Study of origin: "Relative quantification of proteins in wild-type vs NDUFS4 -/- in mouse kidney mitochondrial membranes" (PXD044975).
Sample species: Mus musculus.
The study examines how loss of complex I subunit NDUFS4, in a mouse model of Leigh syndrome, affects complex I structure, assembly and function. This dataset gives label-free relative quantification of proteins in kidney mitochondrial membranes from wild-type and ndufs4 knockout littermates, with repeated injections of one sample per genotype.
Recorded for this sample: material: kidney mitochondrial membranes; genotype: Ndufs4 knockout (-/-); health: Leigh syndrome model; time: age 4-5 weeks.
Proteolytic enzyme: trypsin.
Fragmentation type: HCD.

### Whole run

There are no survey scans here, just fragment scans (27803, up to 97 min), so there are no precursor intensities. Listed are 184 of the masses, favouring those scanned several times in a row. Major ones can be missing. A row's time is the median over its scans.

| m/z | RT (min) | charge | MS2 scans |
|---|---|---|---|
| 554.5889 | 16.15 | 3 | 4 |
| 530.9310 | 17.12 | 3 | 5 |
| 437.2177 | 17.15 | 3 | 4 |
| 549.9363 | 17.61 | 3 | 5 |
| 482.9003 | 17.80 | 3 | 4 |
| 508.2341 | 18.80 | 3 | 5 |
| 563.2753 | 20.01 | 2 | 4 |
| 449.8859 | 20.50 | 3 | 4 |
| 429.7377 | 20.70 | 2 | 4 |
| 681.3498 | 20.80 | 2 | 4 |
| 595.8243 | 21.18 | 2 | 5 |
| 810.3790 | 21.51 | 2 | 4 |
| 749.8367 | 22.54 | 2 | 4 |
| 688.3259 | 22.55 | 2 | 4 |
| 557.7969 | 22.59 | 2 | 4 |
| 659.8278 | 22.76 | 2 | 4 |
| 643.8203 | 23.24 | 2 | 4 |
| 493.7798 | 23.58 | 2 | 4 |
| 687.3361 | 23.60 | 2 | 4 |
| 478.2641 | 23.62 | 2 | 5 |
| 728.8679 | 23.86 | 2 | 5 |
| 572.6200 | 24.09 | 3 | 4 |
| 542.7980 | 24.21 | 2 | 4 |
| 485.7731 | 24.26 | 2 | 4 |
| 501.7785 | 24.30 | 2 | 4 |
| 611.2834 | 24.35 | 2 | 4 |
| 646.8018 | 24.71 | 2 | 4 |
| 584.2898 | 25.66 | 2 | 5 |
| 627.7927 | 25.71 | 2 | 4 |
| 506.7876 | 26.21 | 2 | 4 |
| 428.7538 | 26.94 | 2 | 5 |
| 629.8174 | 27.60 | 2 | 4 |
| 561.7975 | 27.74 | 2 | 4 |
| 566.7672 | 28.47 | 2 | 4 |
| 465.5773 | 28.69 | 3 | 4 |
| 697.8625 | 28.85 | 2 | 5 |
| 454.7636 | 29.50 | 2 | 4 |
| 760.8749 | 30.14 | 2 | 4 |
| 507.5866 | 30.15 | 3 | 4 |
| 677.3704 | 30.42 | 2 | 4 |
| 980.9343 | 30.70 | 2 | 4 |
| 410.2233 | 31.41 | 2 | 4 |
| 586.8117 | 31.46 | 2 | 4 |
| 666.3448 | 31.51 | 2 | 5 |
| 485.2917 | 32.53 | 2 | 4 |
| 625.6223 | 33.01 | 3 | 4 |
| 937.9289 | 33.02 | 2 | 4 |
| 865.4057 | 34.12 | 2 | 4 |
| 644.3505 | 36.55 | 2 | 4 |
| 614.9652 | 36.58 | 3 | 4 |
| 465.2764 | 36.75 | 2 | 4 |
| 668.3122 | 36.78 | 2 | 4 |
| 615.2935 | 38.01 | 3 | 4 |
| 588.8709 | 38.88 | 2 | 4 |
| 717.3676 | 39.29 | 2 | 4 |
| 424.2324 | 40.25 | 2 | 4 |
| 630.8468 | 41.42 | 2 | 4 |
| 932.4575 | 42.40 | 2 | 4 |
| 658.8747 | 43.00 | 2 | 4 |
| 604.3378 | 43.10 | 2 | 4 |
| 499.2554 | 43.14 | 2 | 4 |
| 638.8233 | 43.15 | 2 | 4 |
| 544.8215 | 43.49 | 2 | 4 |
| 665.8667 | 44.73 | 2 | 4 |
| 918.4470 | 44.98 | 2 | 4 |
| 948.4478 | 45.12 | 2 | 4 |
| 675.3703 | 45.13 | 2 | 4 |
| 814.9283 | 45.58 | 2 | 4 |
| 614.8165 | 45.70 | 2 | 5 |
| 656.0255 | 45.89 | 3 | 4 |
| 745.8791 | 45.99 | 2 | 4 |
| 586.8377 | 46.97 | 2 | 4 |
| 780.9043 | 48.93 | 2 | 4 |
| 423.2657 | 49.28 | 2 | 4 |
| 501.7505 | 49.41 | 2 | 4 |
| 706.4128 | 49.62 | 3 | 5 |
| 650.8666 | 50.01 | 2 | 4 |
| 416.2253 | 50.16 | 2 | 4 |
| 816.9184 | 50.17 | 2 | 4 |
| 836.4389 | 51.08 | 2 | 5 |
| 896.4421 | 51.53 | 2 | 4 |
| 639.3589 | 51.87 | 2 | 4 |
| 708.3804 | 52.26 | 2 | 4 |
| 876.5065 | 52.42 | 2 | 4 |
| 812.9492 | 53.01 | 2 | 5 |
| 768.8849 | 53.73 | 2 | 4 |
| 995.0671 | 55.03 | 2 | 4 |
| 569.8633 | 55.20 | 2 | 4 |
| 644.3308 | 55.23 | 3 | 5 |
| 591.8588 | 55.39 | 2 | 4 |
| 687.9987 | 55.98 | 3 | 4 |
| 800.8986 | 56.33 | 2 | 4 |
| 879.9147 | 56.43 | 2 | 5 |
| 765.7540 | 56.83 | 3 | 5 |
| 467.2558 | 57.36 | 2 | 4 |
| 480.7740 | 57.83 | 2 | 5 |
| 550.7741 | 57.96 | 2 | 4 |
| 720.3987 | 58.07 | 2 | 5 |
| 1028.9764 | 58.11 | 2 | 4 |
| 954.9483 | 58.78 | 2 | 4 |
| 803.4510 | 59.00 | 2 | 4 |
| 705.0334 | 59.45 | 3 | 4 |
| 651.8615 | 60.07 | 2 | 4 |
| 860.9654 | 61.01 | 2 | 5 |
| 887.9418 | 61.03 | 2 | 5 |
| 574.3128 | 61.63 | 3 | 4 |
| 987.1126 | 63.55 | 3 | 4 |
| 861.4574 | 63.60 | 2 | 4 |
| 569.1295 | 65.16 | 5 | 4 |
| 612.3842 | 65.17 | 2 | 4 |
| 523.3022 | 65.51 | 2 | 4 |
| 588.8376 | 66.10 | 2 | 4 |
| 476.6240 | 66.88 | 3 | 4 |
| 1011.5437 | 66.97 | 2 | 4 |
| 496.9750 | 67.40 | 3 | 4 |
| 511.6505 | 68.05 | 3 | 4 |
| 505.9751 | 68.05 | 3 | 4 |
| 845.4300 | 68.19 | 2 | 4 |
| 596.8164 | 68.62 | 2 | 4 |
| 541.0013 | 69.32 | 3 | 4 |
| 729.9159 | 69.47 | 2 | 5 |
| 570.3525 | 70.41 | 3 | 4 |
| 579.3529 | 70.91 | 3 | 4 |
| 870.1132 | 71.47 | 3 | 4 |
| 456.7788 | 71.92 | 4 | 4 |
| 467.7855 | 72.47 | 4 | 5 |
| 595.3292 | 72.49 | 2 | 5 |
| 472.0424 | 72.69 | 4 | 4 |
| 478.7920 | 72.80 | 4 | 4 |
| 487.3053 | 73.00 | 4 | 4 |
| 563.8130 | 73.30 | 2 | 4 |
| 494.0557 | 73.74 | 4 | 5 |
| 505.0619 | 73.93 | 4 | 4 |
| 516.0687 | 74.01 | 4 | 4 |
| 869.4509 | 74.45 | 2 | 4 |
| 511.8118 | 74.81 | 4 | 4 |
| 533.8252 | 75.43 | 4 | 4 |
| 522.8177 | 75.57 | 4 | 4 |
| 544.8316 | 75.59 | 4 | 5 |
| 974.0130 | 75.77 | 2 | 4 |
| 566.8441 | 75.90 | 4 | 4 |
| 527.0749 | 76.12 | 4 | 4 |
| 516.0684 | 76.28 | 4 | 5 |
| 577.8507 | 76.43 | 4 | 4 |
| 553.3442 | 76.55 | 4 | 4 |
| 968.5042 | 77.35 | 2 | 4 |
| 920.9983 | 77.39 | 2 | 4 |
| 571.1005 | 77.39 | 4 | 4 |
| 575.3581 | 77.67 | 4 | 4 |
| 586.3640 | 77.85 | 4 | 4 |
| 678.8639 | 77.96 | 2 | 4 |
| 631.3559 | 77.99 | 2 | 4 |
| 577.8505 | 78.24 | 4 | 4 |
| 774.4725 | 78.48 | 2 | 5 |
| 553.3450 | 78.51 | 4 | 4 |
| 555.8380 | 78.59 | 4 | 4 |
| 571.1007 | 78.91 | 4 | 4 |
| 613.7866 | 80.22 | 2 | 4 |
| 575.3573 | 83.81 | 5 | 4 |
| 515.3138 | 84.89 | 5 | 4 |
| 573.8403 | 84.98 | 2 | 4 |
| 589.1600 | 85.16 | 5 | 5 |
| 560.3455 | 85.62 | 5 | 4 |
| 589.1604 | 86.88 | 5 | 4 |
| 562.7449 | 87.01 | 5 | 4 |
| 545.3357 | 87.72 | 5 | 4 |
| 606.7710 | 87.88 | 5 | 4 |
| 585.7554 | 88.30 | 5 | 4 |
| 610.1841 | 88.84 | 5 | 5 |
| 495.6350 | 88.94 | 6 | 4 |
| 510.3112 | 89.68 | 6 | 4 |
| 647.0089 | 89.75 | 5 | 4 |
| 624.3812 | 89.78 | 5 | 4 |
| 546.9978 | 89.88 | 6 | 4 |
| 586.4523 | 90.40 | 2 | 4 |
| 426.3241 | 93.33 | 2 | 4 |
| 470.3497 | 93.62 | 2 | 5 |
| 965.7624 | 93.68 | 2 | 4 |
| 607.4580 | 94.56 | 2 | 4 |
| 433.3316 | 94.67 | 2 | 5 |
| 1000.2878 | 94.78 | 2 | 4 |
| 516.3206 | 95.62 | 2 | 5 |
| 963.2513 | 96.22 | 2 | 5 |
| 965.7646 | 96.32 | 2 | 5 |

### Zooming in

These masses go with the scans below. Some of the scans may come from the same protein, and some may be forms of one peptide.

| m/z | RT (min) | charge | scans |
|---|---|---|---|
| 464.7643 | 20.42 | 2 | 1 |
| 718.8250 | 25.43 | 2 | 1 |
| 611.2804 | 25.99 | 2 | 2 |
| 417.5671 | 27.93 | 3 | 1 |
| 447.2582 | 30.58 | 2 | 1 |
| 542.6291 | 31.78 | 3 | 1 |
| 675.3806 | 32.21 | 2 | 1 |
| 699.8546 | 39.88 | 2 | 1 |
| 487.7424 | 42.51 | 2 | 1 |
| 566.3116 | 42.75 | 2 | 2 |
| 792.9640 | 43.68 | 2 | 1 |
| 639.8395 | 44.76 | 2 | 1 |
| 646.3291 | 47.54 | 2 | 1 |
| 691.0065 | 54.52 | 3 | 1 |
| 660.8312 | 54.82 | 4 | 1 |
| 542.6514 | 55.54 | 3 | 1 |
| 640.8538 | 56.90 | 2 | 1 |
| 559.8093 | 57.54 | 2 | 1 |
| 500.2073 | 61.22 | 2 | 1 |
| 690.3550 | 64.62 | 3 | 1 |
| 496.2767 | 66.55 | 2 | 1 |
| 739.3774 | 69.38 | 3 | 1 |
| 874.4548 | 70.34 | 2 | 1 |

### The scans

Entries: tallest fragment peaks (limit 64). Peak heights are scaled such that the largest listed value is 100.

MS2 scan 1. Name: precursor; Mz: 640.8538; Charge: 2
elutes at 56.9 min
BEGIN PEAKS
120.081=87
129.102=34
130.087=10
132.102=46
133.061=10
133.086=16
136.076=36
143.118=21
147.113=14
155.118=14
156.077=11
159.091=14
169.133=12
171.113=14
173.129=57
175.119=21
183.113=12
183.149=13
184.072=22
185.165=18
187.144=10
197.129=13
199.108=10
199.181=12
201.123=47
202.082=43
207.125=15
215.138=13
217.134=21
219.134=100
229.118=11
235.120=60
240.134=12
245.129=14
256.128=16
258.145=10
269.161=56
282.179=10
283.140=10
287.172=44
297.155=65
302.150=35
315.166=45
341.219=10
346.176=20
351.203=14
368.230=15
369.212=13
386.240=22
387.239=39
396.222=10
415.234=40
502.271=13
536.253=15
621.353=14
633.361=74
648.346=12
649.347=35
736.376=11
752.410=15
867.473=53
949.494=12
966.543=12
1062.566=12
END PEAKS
Labelled peaks:
132.10,y1+ +L
219.13,y2+ +S
633.36,y6+
867.47,y8+ +PH
966.54,y9+ +V
202.08,b3+ +GGS
315.17,b4+ +L
648.35,b7+ +VPH
949.49,b10+ +PFG
1062.57,b11+ +I
201.12,y2-H2O+
752.41,y7-H2O+
184.07,b3-H2O+
297.16,b4-H2O+
396.22,b5-H2O+
287.17,a4+
143.12,int(GI-CO)
169.13,int(VP-CO)
171.11,int(GI)
197.13,int(VP)
207.13,int(PH-CO)
217.13,int(PF-CO)
235.12,int(PH)
240.13,int(GSL-H2O)
245.13,int(PF)
258.15,int(GSL)
302.15,int(PFG)
415.23,int(PFGI)
649.35,int(PHPFGI)
120.08,imm(F)
Rank 1: GGSLVPHPFGISL, confident, 99%

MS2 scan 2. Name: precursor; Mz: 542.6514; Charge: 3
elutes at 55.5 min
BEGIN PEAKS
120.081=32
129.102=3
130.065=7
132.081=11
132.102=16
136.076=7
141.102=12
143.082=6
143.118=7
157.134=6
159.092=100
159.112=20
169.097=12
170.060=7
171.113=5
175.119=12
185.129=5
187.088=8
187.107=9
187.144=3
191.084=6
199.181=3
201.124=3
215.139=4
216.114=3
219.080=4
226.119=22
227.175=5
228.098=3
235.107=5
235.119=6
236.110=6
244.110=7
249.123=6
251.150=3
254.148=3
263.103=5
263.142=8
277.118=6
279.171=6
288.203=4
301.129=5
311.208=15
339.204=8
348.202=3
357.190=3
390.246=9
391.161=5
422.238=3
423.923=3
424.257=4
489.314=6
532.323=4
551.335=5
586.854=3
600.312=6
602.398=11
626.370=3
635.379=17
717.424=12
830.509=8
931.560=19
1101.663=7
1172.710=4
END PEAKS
Labelled peaks:
175.12,y1+ +R
390.25,y3+ +SK
489.31,y4+ +V
602.40,y5+ +L
717.42,y6+ +D
830.51,y7+ +L
931.56,y8+ +T
1101.66,y10+ +GI
551.34,y10++
1172.71,y11+ +A
586.85,y11++
635.38,y12++ +P
423.92,y12+++
171.11,b2+ +LG
357.19,b3+ +W
626.37,y12-H2O++
143.12,a2+
141.10,int(PA-CO)
159.11,int(VS-CO)
169.10,int(PA)
187.11,int(VS)
187.14,int(IT-CO)
215.14,int(IT)
216.11,int(GW-CO)
226.12,int(PAG)
244.11,int(GW)
339.20,int(PAGI)
159.09,imm(W)
424.26,y12+++ isotope
Rank 1: LGWPAGITLDLVSKR, confident, 99%

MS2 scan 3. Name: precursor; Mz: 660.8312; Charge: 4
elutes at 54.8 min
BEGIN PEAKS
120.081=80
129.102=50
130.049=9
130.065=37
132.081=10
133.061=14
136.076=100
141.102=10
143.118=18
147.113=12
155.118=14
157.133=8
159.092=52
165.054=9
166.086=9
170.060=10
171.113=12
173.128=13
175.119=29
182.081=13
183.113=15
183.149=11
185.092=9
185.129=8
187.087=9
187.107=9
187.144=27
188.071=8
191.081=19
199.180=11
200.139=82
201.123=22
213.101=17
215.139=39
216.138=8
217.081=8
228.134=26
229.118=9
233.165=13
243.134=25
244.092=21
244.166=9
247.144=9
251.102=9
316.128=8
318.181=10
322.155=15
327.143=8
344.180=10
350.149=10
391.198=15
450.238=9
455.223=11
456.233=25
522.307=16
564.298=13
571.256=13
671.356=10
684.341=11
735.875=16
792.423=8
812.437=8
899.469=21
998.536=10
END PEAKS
Labelled peaks:
175.12,y1+ +R
456.23,y4+ +GSH
571.26,y5+ +D
684.34,y6+ +I
812.44,y7+ +K
899.47,y8+ +S
450.24,y8++
998.54,y9+ +V
564.30,y10++ +E
671.36,y12++ +TI
735.88,y13++ +E
792.42,y14++ +L
228.13,b2+ +NI
391.20,b3+ +Y
200.14,a2+
344.18,int(TLE)
136.08,imm(Y)
159.09,imm(W)
Rank 1: NIYWTDYTLETIEVSKIDGSHR, confident, 99%

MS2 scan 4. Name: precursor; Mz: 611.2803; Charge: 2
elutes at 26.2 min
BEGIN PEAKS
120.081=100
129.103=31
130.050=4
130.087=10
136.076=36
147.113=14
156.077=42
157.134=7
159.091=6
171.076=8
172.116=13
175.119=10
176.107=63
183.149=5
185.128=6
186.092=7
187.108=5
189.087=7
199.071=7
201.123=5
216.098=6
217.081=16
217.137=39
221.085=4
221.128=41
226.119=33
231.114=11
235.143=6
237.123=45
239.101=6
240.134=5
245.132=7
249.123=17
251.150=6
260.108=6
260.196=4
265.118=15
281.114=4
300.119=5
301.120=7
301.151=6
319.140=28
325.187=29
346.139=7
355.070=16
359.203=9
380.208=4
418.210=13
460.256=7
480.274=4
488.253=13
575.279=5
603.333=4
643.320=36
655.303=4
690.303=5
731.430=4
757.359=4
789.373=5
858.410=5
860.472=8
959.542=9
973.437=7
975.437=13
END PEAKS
Labelled peaks:
156.08,y1+ +H
319.14,y2+ +Y
418.21,y3+ +V
643.32,y5+ +PQ
757.36,y6+ +N
858.41,y7+ +T
973.44,y8+ +D
249.12,b2+ +FT
231.11,b2-H2O+
346.14,b3-H2O+
221.13,a2+
325.19,int(PQV)
488.25,int(PQVY)
120.08,imm(F)
136.08,imm(Y)
Rank 1: FTDTNPQVYH, confident, 99%

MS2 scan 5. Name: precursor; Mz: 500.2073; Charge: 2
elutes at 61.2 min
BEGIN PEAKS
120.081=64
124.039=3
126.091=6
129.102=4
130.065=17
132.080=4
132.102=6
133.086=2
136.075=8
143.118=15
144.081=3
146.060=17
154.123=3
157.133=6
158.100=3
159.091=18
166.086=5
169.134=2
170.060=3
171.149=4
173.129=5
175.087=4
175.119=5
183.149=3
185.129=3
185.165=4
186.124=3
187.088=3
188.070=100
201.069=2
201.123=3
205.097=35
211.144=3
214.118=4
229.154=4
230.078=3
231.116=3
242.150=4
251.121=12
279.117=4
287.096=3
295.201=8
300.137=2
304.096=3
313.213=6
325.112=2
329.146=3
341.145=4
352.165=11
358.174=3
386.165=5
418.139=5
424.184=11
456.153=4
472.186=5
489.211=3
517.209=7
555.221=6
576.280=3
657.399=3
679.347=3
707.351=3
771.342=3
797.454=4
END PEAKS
Labelled peaks:
205.10,y1+ +W
352.17,y2+ +F
304.10,b3+ +MGD
418.14,b4+ +N
517.21,b5+ +V
187.09,y1-H2O+
489.21,a5+
287.10,int(GDN)
329.15,int(DNV)
386.17,int(GDNV)
120.08,imm(F)
159.09,imm(W)
Rank 1: MGDNVMFW, confident, 98%

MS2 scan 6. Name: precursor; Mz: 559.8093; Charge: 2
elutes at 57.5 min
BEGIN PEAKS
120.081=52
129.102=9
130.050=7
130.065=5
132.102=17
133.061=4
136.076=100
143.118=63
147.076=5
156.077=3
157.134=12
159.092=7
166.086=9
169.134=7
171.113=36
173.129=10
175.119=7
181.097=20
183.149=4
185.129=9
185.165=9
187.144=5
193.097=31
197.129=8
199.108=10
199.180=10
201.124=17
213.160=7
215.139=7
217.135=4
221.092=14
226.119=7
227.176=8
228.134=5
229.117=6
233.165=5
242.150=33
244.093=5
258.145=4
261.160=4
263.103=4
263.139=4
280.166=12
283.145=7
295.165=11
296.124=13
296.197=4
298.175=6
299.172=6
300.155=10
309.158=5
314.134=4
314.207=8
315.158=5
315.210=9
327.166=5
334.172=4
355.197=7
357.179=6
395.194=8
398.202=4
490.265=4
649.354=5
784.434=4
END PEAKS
Labelled peaks:
132.10,y1+ +L
295.17,y2+ +Y
649.35,y6+
171.11,b2+ +GI
242.15,b3+ +A
143.12,a2+
258.15,int(TVG)
280.17,int(PTV-H2O)
296.12,int(DPT-H2O)
298.18,int(PTV)
300.16,int(ALD)
314.13,int(DPT)
355.20,int(PTVG)
136.08,imm(Y)
Rank 1: GIALDPTVGYL, confident, 98%

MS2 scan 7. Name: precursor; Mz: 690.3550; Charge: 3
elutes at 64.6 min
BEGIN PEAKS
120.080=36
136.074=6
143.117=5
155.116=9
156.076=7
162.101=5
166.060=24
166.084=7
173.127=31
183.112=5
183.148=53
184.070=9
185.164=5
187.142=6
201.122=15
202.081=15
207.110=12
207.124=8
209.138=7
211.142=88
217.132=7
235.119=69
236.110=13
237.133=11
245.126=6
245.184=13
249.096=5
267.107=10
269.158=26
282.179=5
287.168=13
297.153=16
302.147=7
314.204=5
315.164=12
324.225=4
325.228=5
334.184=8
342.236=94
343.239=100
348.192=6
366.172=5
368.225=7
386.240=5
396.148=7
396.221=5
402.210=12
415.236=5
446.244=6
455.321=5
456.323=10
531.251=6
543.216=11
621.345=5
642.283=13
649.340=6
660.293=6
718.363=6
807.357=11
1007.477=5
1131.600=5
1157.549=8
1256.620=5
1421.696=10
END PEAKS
Compared with scan 1, the neutral mass is about 788.35 Da heavier. Shared peaks include scan 1's b3+ and b4+. Shifted by that mass: that scan's y2+ to 1007.48 (y8+ here), y6+ to 1421.70 (y12+ here).
Labelled peaks:
166.08,y1+ +F
402.21,y3+ +HV
531.25,y4+ +E
660.29,y5+ +E
807.36,y6+ +F
1007.48,y8+ +SL
1421.70,y12+
202.08,b3+ +GGS
315.16,b4+ +L
642.28,y5-H2O+
184.07,b3-H2O+
297.15,b4-H2O+
396.22,b5-H2O+
287.17,a4+
120.08,imm(F)
Rank 1: GGSLVPHPFGISLFEEHVF, confident, 99%

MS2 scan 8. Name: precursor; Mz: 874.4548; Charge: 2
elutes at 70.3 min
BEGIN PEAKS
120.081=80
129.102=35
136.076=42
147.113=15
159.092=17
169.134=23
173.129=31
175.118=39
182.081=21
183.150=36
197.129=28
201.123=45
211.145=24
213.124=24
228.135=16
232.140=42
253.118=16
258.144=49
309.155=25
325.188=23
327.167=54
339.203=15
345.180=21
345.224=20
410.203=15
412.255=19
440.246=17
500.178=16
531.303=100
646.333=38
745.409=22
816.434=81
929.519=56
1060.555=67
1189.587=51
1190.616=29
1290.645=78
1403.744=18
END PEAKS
Labelled peaks:
175.12,y1+ +R
232.14,y2+ +G
345.22,y3+ +I
531.30,y4+ +W
646.33,y5+ +D
745.41,y6+ +V
816.43,y7+ +A
929.52,y8+ +I
1060.56,y9+ +M
1189.59,y10+ +E
1290.65,y11+ +T
1403.74,y12+ +L
258.14,b3+ +SGL
345.18,b4+ +S
327.17,b4-H2O+
440.25,b5-H2O+
173.13,int(LS-CO)
201.12,int(LS)
159.09,imm(W)
Rank 1: SGLSLTEMIAVDWIGR, confident, 99%

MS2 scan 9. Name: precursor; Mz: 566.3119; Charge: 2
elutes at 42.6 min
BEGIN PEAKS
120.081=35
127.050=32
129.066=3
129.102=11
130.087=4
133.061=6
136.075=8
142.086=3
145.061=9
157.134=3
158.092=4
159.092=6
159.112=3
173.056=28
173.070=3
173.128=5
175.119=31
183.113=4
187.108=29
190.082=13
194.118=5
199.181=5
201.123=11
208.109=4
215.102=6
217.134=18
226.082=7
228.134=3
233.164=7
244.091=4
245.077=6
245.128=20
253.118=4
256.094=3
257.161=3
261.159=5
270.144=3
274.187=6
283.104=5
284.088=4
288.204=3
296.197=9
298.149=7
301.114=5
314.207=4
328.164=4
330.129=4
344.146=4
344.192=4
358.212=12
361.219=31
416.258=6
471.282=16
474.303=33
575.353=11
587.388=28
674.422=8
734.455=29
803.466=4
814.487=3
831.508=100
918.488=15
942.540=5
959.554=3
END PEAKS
Labelled peaks:
175.12,y1+ +R
274.19,y2+ +V
361.22,y3+ +S
474.30,y4+ +I
587.39,y5+ +L
734.46,y6+ +F
831.51,y7+ +P
416.26,y7++
173.06,b2+ +GD
301.11,b3+ +Q
158.09,y1-NH3+
257.16,y2-NH3+
344.19,y3-NH3+
814.49,y7-NH3+
942.54,y8-NH3+
471.28,y8-H2O++
283.10,b3-H2O+
284.09,b3-NH3+
145.06,a2+
159.11,int(SV-CO)
173.13,int(IS-CO)
183.11,int(IS-H2O)
187.11,int(SV)
201.12,int(IS)
217.13,int(PF-CO)
233.16,int(FL-CO)
244.09,int(DQ)
245.13,int(PF)
261.16,int(FL)
296.20,int(LIS-H2O)
314.21,int(LIS)
358.21,int(PFL)
120.08,imm(F)
Rank 1: GDQPFLISVR, confident, 99%

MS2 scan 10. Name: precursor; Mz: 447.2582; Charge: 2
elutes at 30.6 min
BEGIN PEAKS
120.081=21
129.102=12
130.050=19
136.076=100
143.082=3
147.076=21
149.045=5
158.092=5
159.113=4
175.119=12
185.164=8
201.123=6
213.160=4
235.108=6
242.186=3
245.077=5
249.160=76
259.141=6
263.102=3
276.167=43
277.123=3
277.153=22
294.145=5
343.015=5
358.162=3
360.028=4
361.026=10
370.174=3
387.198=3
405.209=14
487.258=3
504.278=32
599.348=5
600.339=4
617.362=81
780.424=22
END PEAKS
Labelled peaks:
175.12,y1+ +R
276.17,y2+ +T
405.21,y3+ +E
504.28,y4+ +V
617.36,y5+ +L
780.42,y6+ +Y
277.15,b2+ +LY
158.09,y1-NH3+
387.20,y3-H2O+
599.35,y5-H2O+
259.14,b2-H2O+
600.34,b5-H2O+
249.16,a2+
185.16,int(LV-CO)
213.16,int(LV)
136.08,imm(Y)
Rank 1: LYLVETR, confident, 99%

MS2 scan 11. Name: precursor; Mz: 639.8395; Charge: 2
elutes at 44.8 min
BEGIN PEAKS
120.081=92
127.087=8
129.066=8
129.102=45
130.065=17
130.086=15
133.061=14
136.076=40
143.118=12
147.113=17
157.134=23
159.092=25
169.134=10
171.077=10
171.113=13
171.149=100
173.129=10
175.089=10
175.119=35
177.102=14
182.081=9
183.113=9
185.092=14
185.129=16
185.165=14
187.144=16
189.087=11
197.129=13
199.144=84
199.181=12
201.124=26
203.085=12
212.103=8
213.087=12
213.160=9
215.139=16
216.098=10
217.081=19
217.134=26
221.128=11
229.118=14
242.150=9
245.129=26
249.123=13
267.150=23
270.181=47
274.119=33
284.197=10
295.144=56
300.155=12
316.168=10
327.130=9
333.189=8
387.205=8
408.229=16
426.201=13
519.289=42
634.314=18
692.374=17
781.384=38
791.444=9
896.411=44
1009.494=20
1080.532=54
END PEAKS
Labelled peaks:
175.12,y1+ +R
333.19,y3+ +TG
519.29,y5+ +SV
634.31,y6+ +D
781.38,y7+ +F
896.41,y8+ +D
1009.49,y9+ +L
1080.53,y10+ +A
199.14,b2+ +VV
270.18,b3+ +A
171.15,a2+
143.12,int(VA-CO)
157.13,int(AL-CO)
171.11,int(VA)
173.13,int(VT-CO)
183.11,int(VT-H2O)
185.13,int(AL)
201.12,int(VT)
229.12,int(LD)
284.20,int(VAL)
300.16,int(ALD)
120.08,imm(F)
Rank 1: VVALDFDSVTGR, confident, 99%

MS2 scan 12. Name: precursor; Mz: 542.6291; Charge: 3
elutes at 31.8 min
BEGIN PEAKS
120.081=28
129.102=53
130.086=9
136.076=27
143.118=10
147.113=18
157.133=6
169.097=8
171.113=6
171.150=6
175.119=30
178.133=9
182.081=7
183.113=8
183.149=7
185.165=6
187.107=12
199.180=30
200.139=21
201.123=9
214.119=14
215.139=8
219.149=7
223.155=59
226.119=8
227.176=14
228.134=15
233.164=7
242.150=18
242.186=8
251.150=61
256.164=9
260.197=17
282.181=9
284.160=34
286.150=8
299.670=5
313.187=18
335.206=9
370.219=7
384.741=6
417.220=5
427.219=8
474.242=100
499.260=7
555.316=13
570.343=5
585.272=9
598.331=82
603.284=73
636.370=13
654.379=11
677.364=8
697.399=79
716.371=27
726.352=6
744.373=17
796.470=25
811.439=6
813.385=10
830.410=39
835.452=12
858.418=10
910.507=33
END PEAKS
Labelled peaks:
175.12,y1+ +R
417.22,y3+ +NQ
474.24,y4+ +G
603.28,y5+ +E
716.37,y6+ +L
830.41,y7+ +N
214.12,b2+ +VN
370.22,b3+ +R
598.33,b5+ +ID
299.67,b5++
697.40,b6+ +V
796.47,b7+ +V
910.51,b8+ +N
286.15,y2-NH3+
585.27,y5-H2O+
813.39,y7-NH3+
200.14,int(NL-CO)
228.13,int(NL)
313.19,int(VVN)
499.26,int(NRID)
Rank 1: VNRIDVVNLEGNQR, confident, 99%

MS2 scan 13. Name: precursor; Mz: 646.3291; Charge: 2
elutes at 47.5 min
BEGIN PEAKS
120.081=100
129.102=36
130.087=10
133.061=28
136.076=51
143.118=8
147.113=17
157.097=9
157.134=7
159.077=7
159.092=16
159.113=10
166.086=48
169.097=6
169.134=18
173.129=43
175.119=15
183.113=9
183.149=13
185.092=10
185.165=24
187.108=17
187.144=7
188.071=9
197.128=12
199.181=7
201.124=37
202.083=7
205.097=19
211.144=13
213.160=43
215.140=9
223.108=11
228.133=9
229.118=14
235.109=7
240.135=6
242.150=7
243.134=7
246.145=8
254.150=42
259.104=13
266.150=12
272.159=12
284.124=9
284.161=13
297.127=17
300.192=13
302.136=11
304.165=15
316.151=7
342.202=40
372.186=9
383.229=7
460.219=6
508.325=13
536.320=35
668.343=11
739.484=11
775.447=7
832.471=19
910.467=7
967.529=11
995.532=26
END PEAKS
Labelled peaks:
166.09,y1+ +F
297.13,y2+ +M
201.12,b2+ +SI
300.19,b3+ +V
536.32,b5+ +VH
775.45,b8+ +PAA
832.47,b9+ +G
995.53,b10+ +Y
183.11,b2-H2O+
173.13,a2+
508.33,a5+
240.14,int(PAA)
460.22,int(PAAGY)
120.08,imm(F)
136.08,imm(Y)
Rank 1: SIVVHPAAGYMF, confident, 99%

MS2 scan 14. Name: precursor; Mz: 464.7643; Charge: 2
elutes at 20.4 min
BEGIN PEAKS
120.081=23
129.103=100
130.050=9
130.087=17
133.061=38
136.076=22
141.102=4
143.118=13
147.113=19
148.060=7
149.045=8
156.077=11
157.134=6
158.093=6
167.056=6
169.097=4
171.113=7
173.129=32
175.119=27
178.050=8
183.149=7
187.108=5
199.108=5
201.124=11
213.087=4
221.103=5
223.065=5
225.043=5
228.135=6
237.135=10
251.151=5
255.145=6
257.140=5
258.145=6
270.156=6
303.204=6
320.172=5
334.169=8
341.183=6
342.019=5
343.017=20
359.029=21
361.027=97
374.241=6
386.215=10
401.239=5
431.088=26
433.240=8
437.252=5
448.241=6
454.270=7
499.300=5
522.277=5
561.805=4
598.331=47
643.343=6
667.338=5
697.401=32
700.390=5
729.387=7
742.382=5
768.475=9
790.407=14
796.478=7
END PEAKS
Labelled peaks: no assignments
Rank 1: no confident match

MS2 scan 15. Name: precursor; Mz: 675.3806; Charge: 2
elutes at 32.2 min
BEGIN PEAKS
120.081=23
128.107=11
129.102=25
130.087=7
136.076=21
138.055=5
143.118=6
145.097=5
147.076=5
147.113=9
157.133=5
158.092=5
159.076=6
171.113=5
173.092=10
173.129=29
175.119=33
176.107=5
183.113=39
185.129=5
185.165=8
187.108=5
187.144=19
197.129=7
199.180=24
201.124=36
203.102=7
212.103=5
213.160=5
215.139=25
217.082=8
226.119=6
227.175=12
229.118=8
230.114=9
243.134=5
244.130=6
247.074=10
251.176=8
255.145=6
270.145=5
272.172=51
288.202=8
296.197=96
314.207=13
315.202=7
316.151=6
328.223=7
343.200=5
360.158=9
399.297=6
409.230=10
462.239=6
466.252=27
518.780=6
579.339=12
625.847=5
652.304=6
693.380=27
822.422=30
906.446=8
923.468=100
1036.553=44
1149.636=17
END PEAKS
Labelled peaks:
175.12,y1+ +R
272.17,y2+ +P
409.23,y3+ +H
466.25,y4+ +G
579.34,y5+ +L
693.38,y6+ +N
822.42,y7+ +E
923.47,y8+ +T
462.24,y8++
1036.55,y9+ +I
518.78,y9++
1149.64,y10+ +L
625.85,y11++ +T
201.12,b2+ +VT
314.21,b3+ +L
158.09,y1-NH3+
255.15,y2-NH3+
906.45,y8-NH3+
183.11,b2-H2O+
296.20,b3-H2O+
173.13,a2+
143.12,int(LG-CO)
171.11,int(LG)
187.14,int(TL-CO)
197.13,int(TL-H2O)
199.18,int(LI-CO)
215.14,int(TL)
227.18,int(LI)
328.22,int(TLI)
Rank 1: VTLITENLGHPR, confident, 99%

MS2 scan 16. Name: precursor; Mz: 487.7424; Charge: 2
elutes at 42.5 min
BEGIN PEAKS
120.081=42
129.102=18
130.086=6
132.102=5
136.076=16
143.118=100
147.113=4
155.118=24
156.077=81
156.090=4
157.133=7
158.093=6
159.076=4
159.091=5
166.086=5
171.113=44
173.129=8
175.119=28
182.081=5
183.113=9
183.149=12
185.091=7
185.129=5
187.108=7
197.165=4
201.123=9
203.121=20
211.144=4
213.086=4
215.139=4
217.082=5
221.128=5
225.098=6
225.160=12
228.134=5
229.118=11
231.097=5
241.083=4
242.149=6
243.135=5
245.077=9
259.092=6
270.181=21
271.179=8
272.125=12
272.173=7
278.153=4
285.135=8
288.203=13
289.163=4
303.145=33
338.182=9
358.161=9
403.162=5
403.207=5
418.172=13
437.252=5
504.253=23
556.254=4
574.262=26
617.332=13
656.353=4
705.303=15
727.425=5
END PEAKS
Labelled peaks:
156.08,y1+ +H
303.15,y2+ +F
418.17,y3+ +D
574.26,y5+ +GV
705.30,y6+ +M
171.11,b2+ +GI
270.18,b3+ +V
285.14,y2-H2O+
556.25,y5-H2O+
143.12,a2+
272.13,int(GVD)
403.16,int(MGVD)
120.08,imm(F)
Rank 1: GIVMGVDFH, confident, 99%

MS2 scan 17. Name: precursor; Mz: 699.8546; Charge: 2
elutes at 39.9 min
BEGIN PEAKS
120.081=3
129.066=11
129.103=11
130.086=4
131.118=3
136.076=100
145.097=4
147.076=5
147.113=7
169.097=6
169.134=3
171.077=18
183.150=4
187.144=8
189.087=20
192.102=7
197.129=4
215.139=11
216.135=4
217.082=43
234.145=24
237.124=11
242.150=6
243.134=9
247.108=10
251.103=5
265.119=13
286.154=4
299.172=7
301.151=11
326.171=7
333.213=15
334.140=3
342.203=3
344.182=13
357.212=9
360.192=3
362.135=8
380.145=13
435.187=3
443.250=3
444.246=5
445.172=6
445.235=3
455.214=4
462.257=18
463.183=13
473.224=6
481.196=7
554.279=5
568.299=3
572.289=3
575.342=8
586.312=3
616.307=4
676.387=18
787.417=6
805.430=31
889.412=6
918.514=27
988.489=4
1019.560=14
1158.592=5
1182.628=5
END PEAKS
Labelled peaks:
147.11,y1+ +K
234.15,y2+ +S
333.21,y3+ +V
462.26,y4+ +E
575.34,y5+ +I
676.39,y6+ +T
805.43,y7+ +E
918.51,y8+ +L
1019.56,y9+ +T
1182.63,y10+ +Y
217.08,b2+ +TD
380.15,b3+ +Y
481.20,b4+ +T
129.10,y1-H2O+
130.09,y1-NH3+
216.14,y2-H2O+
444.25,y4-H2O+
787.42,y7-H2O+
362.14,b3-H2O+
463.18,b4-H2O+
189.09,a2+
187.14,int(TL-CO)
197.13,int(TL-H2O)
215.14,int(TL)
237.12,int(YT-CO)
243.13,int(LE)
247.11,int(YT-H2O)
265.12,int(YT)
326.17,int(TLE-H2O)
342.20,int(IEV)
344.18,int(TLE)
443.25,int(TIEV)
473.22,int(ETIE)
136.08,imm(Y)
Rank 1: TDYTLETIEVSK, confident, 99%

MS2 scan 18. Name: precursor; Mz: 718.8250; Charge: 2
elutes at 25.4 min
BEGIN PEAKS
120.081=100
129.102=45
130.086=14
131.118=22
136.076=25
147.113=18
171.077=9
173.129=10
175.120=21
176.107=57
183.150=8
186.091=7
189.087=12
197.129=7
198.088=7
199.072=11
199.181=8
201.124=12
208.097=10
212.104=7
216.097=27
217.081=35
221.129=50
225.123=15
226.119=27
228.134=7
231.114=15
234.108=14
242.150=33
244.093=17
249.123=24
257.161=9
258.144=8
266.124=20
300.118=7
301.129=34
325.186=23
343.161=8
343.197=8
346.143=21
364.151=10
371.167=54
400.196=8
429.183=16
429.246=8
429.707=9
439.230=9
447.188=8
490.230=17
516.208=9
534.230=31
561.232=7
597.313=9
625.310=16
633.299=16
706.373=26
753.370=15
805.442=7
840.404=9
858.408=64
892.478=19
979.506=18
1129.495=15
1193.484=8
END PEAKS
Relative to scan 4, this peptide measures about 215.09 Da heavier. Shared peaks include that scan's b2+. Shifted by that mass: scan 4's y1+ to 371.17 (y3+ here), y2+ to 534.23 (y4+ here), y3+ to 633.30 (y5+ here), y5+ to 858.41 (y7+ here).
Labelled peaks:
234.11,y2+ +QS
371.17,y3+ +H
534.23,y4+ +Y
633.30,y5+ +V
858.41,y7+ +PQ
429.71,y7++
249.12,b2+ +FT
364.15,b3+ +D
216.10,y2-H2O+
217.08,y2-NH3+
840.40,y7-H2O+
231.11,b2-H2O+
346.14,b3-H2O+
447.19,b4-H2O+
561.23,b5-H2O+
221.13,a2+
212.10,int(NP)
226.12,int(PQ)
228.13,int(QV)
266.12,int(HQ)
301.13,int(YH)
325.19,int(PQV)
400.20,int(VYH)
439.23,int(NPQV)
625.31,int(PQVYH)
753.37,int(PQVYHQ)
120.08,imm(F)
136.08,imm(Y)
Rank 1: FTDTNPQVYHQS, confident, 99%

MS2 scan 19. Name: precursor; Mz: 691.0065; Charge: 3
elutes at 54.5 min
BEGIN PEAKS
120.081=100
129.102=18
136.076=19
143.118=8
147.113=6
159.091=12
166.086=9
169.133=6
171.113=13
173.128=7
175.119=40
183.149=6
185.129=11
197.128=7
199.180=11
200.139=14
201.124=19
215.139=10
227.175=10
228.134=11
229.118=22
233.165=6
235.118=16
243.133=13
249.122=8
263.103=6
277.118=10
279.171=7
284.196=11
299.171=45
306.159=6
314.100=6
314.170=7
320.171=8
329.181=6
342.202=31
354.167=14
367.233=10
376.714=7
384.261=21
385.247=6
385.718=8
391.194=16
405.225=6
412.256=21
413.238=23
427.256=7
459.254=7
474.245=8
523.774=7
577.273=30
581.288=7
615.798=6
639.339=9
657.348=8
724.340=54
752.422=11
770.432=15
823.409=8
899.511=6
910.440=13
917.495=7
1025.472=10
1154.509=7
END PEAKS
Labelled peaks:
175.12,y1+ +R
391.19,y3+ +TD
577.27,y4+ +W
724.34,y5+ +F
823.41,y6+ +V
910.44,y7+ +S
1025.47,y8+ +D
1154.51,y9+ +E
235.12,b2+ +HP
657.35,b6+
329.18,b6++
770.43,b7+ +L
385.72,b7++
917.50,b8+ +F
459.25,b8++
523.77,b9++ +E
581.29,b10++ +D
354.17,b3-H2O+
639.34,b6-H2O+
320.17,b6-H2O++
752.42,b7-H2O+
376.71,b7-H2O++
615.80,b11-H2O++
185.13,int(AL)
197.13,int(LT-H2O)
215.14,int(LT)
249.12,int(FE-CO)
277.12,int(FE)
120.08,imm(F)
159.09,imm(W)
Rank 1: HPHALTLFEDSVFWTDR, confident, 99%

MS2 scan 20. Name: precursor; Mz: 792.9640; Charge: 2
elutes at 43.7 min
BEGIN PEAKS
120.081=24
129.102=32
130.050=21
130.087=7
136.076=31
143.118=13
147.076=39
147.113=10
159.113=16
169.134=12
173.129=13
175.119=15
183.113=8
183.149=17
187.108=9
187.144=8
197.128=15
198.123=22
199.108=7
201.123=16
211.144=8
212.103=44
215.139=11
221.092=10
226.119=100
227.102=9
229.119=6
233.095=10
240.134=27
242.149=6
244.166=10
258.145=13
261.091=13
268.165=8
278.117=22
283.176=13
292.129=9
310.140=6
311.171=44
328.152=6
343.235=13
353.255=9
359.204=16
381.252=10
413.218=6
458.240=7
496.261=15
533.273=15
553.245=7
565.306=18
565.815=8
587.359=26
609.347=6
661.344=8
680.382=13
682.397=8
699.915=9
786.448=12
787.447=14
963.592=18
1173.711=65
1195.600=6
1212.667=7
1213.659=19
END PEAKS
Labelled peaks:
175.12,y1+ +R
359.20,y3+ +PS
496.26,y4+ +H
609.35,y5+ +I
680.38,y6+ +A
1173.71,y11+
587.36,y11++
699.92,y13++ +PQ
187.11,b2+ +SV
159.11,a2+
Rank 1: SVPQPLGIIAIHPSR, confident, 99%

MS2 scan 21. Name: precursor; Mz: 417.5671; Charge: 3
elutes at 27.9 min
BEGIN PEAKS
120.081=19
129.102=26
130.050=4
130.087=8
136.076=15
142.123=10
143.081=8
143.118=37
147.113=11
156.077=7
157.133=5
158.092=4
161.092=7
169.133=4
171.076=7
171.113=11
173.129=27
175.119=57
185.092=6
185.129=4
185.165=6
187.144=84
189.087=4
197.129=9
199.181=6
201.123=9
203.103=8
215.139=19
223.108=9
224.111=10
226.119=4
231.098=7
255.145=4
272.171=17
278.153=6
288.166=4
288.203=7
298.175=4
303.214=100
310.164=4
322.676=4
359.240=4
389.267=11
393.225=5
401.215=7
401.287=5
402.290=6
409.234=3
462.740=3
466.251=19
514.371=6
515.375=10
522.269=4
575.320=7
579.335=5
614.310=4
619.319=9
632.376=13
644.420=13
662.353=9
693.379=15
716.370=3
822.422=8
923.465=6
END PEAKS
Compared with scan 15, the neutral mass is about 99.07 Da lighter. Shared peaks include that scan's y1+, y2+, y3+, y4+, y5+, y6+, y7+ and y8+. Moved by the same mass: that scan's b3+ to 215.14 (b2+ here).
Labelled peaks:
175.12,y1+ +R
272.17,y2+ +P
409.23,y3+ +H
466.25,y4+ +G
579.34,y5+ +L
693.38,y6+ +N
822.42,y7+ +E
923.47,y8+ +T
575.32,y10++ +LI
215.14,b2+ +TL
158.09,y1-NH3+
255.15,y2-NH3+
197.13,b2-H2O+
187.14,a2+
Rank 1: TLITENLGHPR, confident, 99%

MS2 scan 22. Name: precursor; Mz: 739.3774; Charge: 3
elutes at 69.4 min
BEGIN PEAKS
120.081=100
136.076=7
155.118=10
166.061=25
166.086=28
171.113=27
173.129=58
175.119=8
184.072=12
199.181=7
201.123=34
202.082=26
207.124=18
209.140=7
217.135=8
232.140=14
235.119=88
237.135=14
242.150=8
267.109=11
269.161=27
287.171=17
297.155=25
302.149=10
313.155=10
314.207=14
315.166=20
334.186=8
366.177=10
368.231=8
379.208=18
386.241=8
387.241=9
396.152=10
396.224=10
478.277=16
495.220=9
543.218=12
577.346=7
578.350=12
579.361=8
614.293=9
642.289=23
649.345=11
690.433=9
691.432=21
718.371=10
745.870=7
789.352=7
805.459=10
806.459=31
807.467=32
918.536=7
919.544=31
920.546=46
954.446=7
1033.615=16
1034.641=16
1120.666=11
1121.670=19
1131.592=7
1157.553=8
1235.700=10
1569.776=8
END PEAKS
Against scan 7, the neutral mass is about 147.07 Da heavier. Shared peaks include scan 7's b3+, b4+ and y1+.
Labelled peaks:
166.09,y1+ +F
313.16,y2+ +F
202.08,b3+ +GGS
315.17,b4+ +L
789.35,y6-H2O+
184.07,b3-H2O+
297.16,b4-H2O+
396.22,b5-H2O+
1131.59,b12-H2O+
287.17,a4+
302.15,int(PFG)
314.21,int(ISL)
334.19,int(VPH)
366.18,int(EHV)
396.15,int(EEH)
495.22,int(EEHV)
543.22,int(FEEH)
649.35,int(PHPFGI)
120.08,imm(F)
Rank 1: GGSLVPHPFGISLFEEHVFF, fairly confident, 90%

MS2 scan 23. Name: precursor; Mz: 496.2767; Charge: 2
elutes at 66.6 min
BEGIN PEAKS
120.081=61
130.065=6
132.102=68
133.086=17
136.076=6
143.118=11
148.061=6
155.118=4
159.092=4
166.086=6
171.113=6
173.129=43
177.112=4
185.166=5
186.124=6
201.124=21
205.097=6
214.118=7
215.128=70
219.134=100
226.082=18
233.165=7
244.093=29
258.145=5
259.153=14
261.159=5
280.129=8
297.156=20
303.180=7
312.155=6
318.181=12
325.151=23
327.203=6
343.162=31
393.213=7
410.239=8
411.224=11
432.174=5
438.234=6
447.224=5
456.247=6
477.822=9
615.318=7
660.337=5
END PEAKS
Labelled peaks:
132.10,y1+ +L
219.13,y2+ +S
244.09,b2+ +EN
343.16,b3+ +V
456.25,b4+ +I
660.34,b6+ +FG
201.12,y2-H2O+
226.08,b2-H2O+
325.15,b3-H2O+
438.23,b4-H2O+
143.12,int(GI-CO)
171.11,int(GI)
186.12,int(NV-CO)
205.10,int(FG)
214.12,int(NV)
233.17,int(IF-CO)
258.15,int(GIS)
261.16,int(IF)
318.18,int(IFG)
327.20,int(NVI)
120.08,imm(F)
Rank 1: ENVIFGISL, confident, 99%

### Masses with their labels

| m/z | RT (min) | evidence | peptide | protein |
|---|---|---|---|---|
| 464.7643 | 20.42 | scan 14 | not assigned | - |
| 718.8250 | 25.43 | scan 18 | FTDTNPQVYHQS | Lrp2 |
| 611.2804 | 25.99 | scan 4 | FTDTNPQVYH | Lrp2 |
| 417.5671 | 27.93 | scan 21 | TLITENLGHPR | Lrp2 |
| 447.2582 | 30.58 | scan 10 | LYLVETR | Lrp2 |
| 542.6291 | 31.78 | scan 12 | VNRIDVVNLEGNQR | Lrp2 |
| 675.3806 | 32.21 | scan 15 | VTLITENLGHPR | Lrp2 |
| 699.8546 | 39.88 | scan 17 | TDYTLETIEVSK | Lrp2 |
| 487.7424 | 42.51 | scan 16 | GIVMGVDFH | Lrp2 |
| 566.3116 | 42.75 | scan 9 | GDQPFLISVR | Lrp2 |
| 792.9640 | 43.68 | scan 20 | SVPQPLGIIAIHPSR | Lrp2 |
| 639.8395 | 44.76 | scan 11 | VVALDFDSVTGR | Lrp2 |
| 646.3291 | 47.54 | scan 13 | SIVVHPAAGYMF | Lrp2 |
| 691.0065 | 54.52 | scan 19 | HPHALTLFEDSVFWTDR | Lrp2 |
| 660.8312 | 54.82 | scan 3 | NIYWTDYTLETIEVSKIDGSHR | Lrp2 |
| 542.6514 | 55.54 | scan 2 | LGWPAGITLDLVSKR | Lrp2 |
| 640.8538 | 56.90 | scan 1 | GGSLVPHPFGISL | Lrp2 |
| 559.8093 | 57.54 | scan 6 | GIALDPTVGYL | Lrp2 |
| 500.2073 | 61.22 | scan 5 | MGDNVMFW | Lrp2 |
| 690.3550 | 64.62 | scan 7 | GGSLVPHPFGISLFEEHVF | Lrp2 |
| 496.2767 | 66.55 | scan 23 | ENVIFGISL | Lrp2 |
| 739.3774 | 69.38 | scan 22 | GGSLVPHPFGISLFEEHVFF | Lrp2 |
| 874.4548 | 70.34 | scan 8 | SGLSLTEMIAVDWIGR | Lrp2 |

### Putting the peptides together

- Scans 1, 2, 3, 4, 5, 6, 7, 8, 9, 10, 11, 12, 13, 15, 16, 17, 18, 19, 20, 21, 22 and 23: 22 peptides of Low-density lipoprotein receptor-related protein 2 (Lrp2, A2ARV4). These scans cover residues 423-431, 480-523, 555-569, 596-615, 629-640, 829-840, 1469-1480, 1507-1544, 1564-1571, 1645-1661, 1683-1697 and 1744-1762 of its 4660 residues.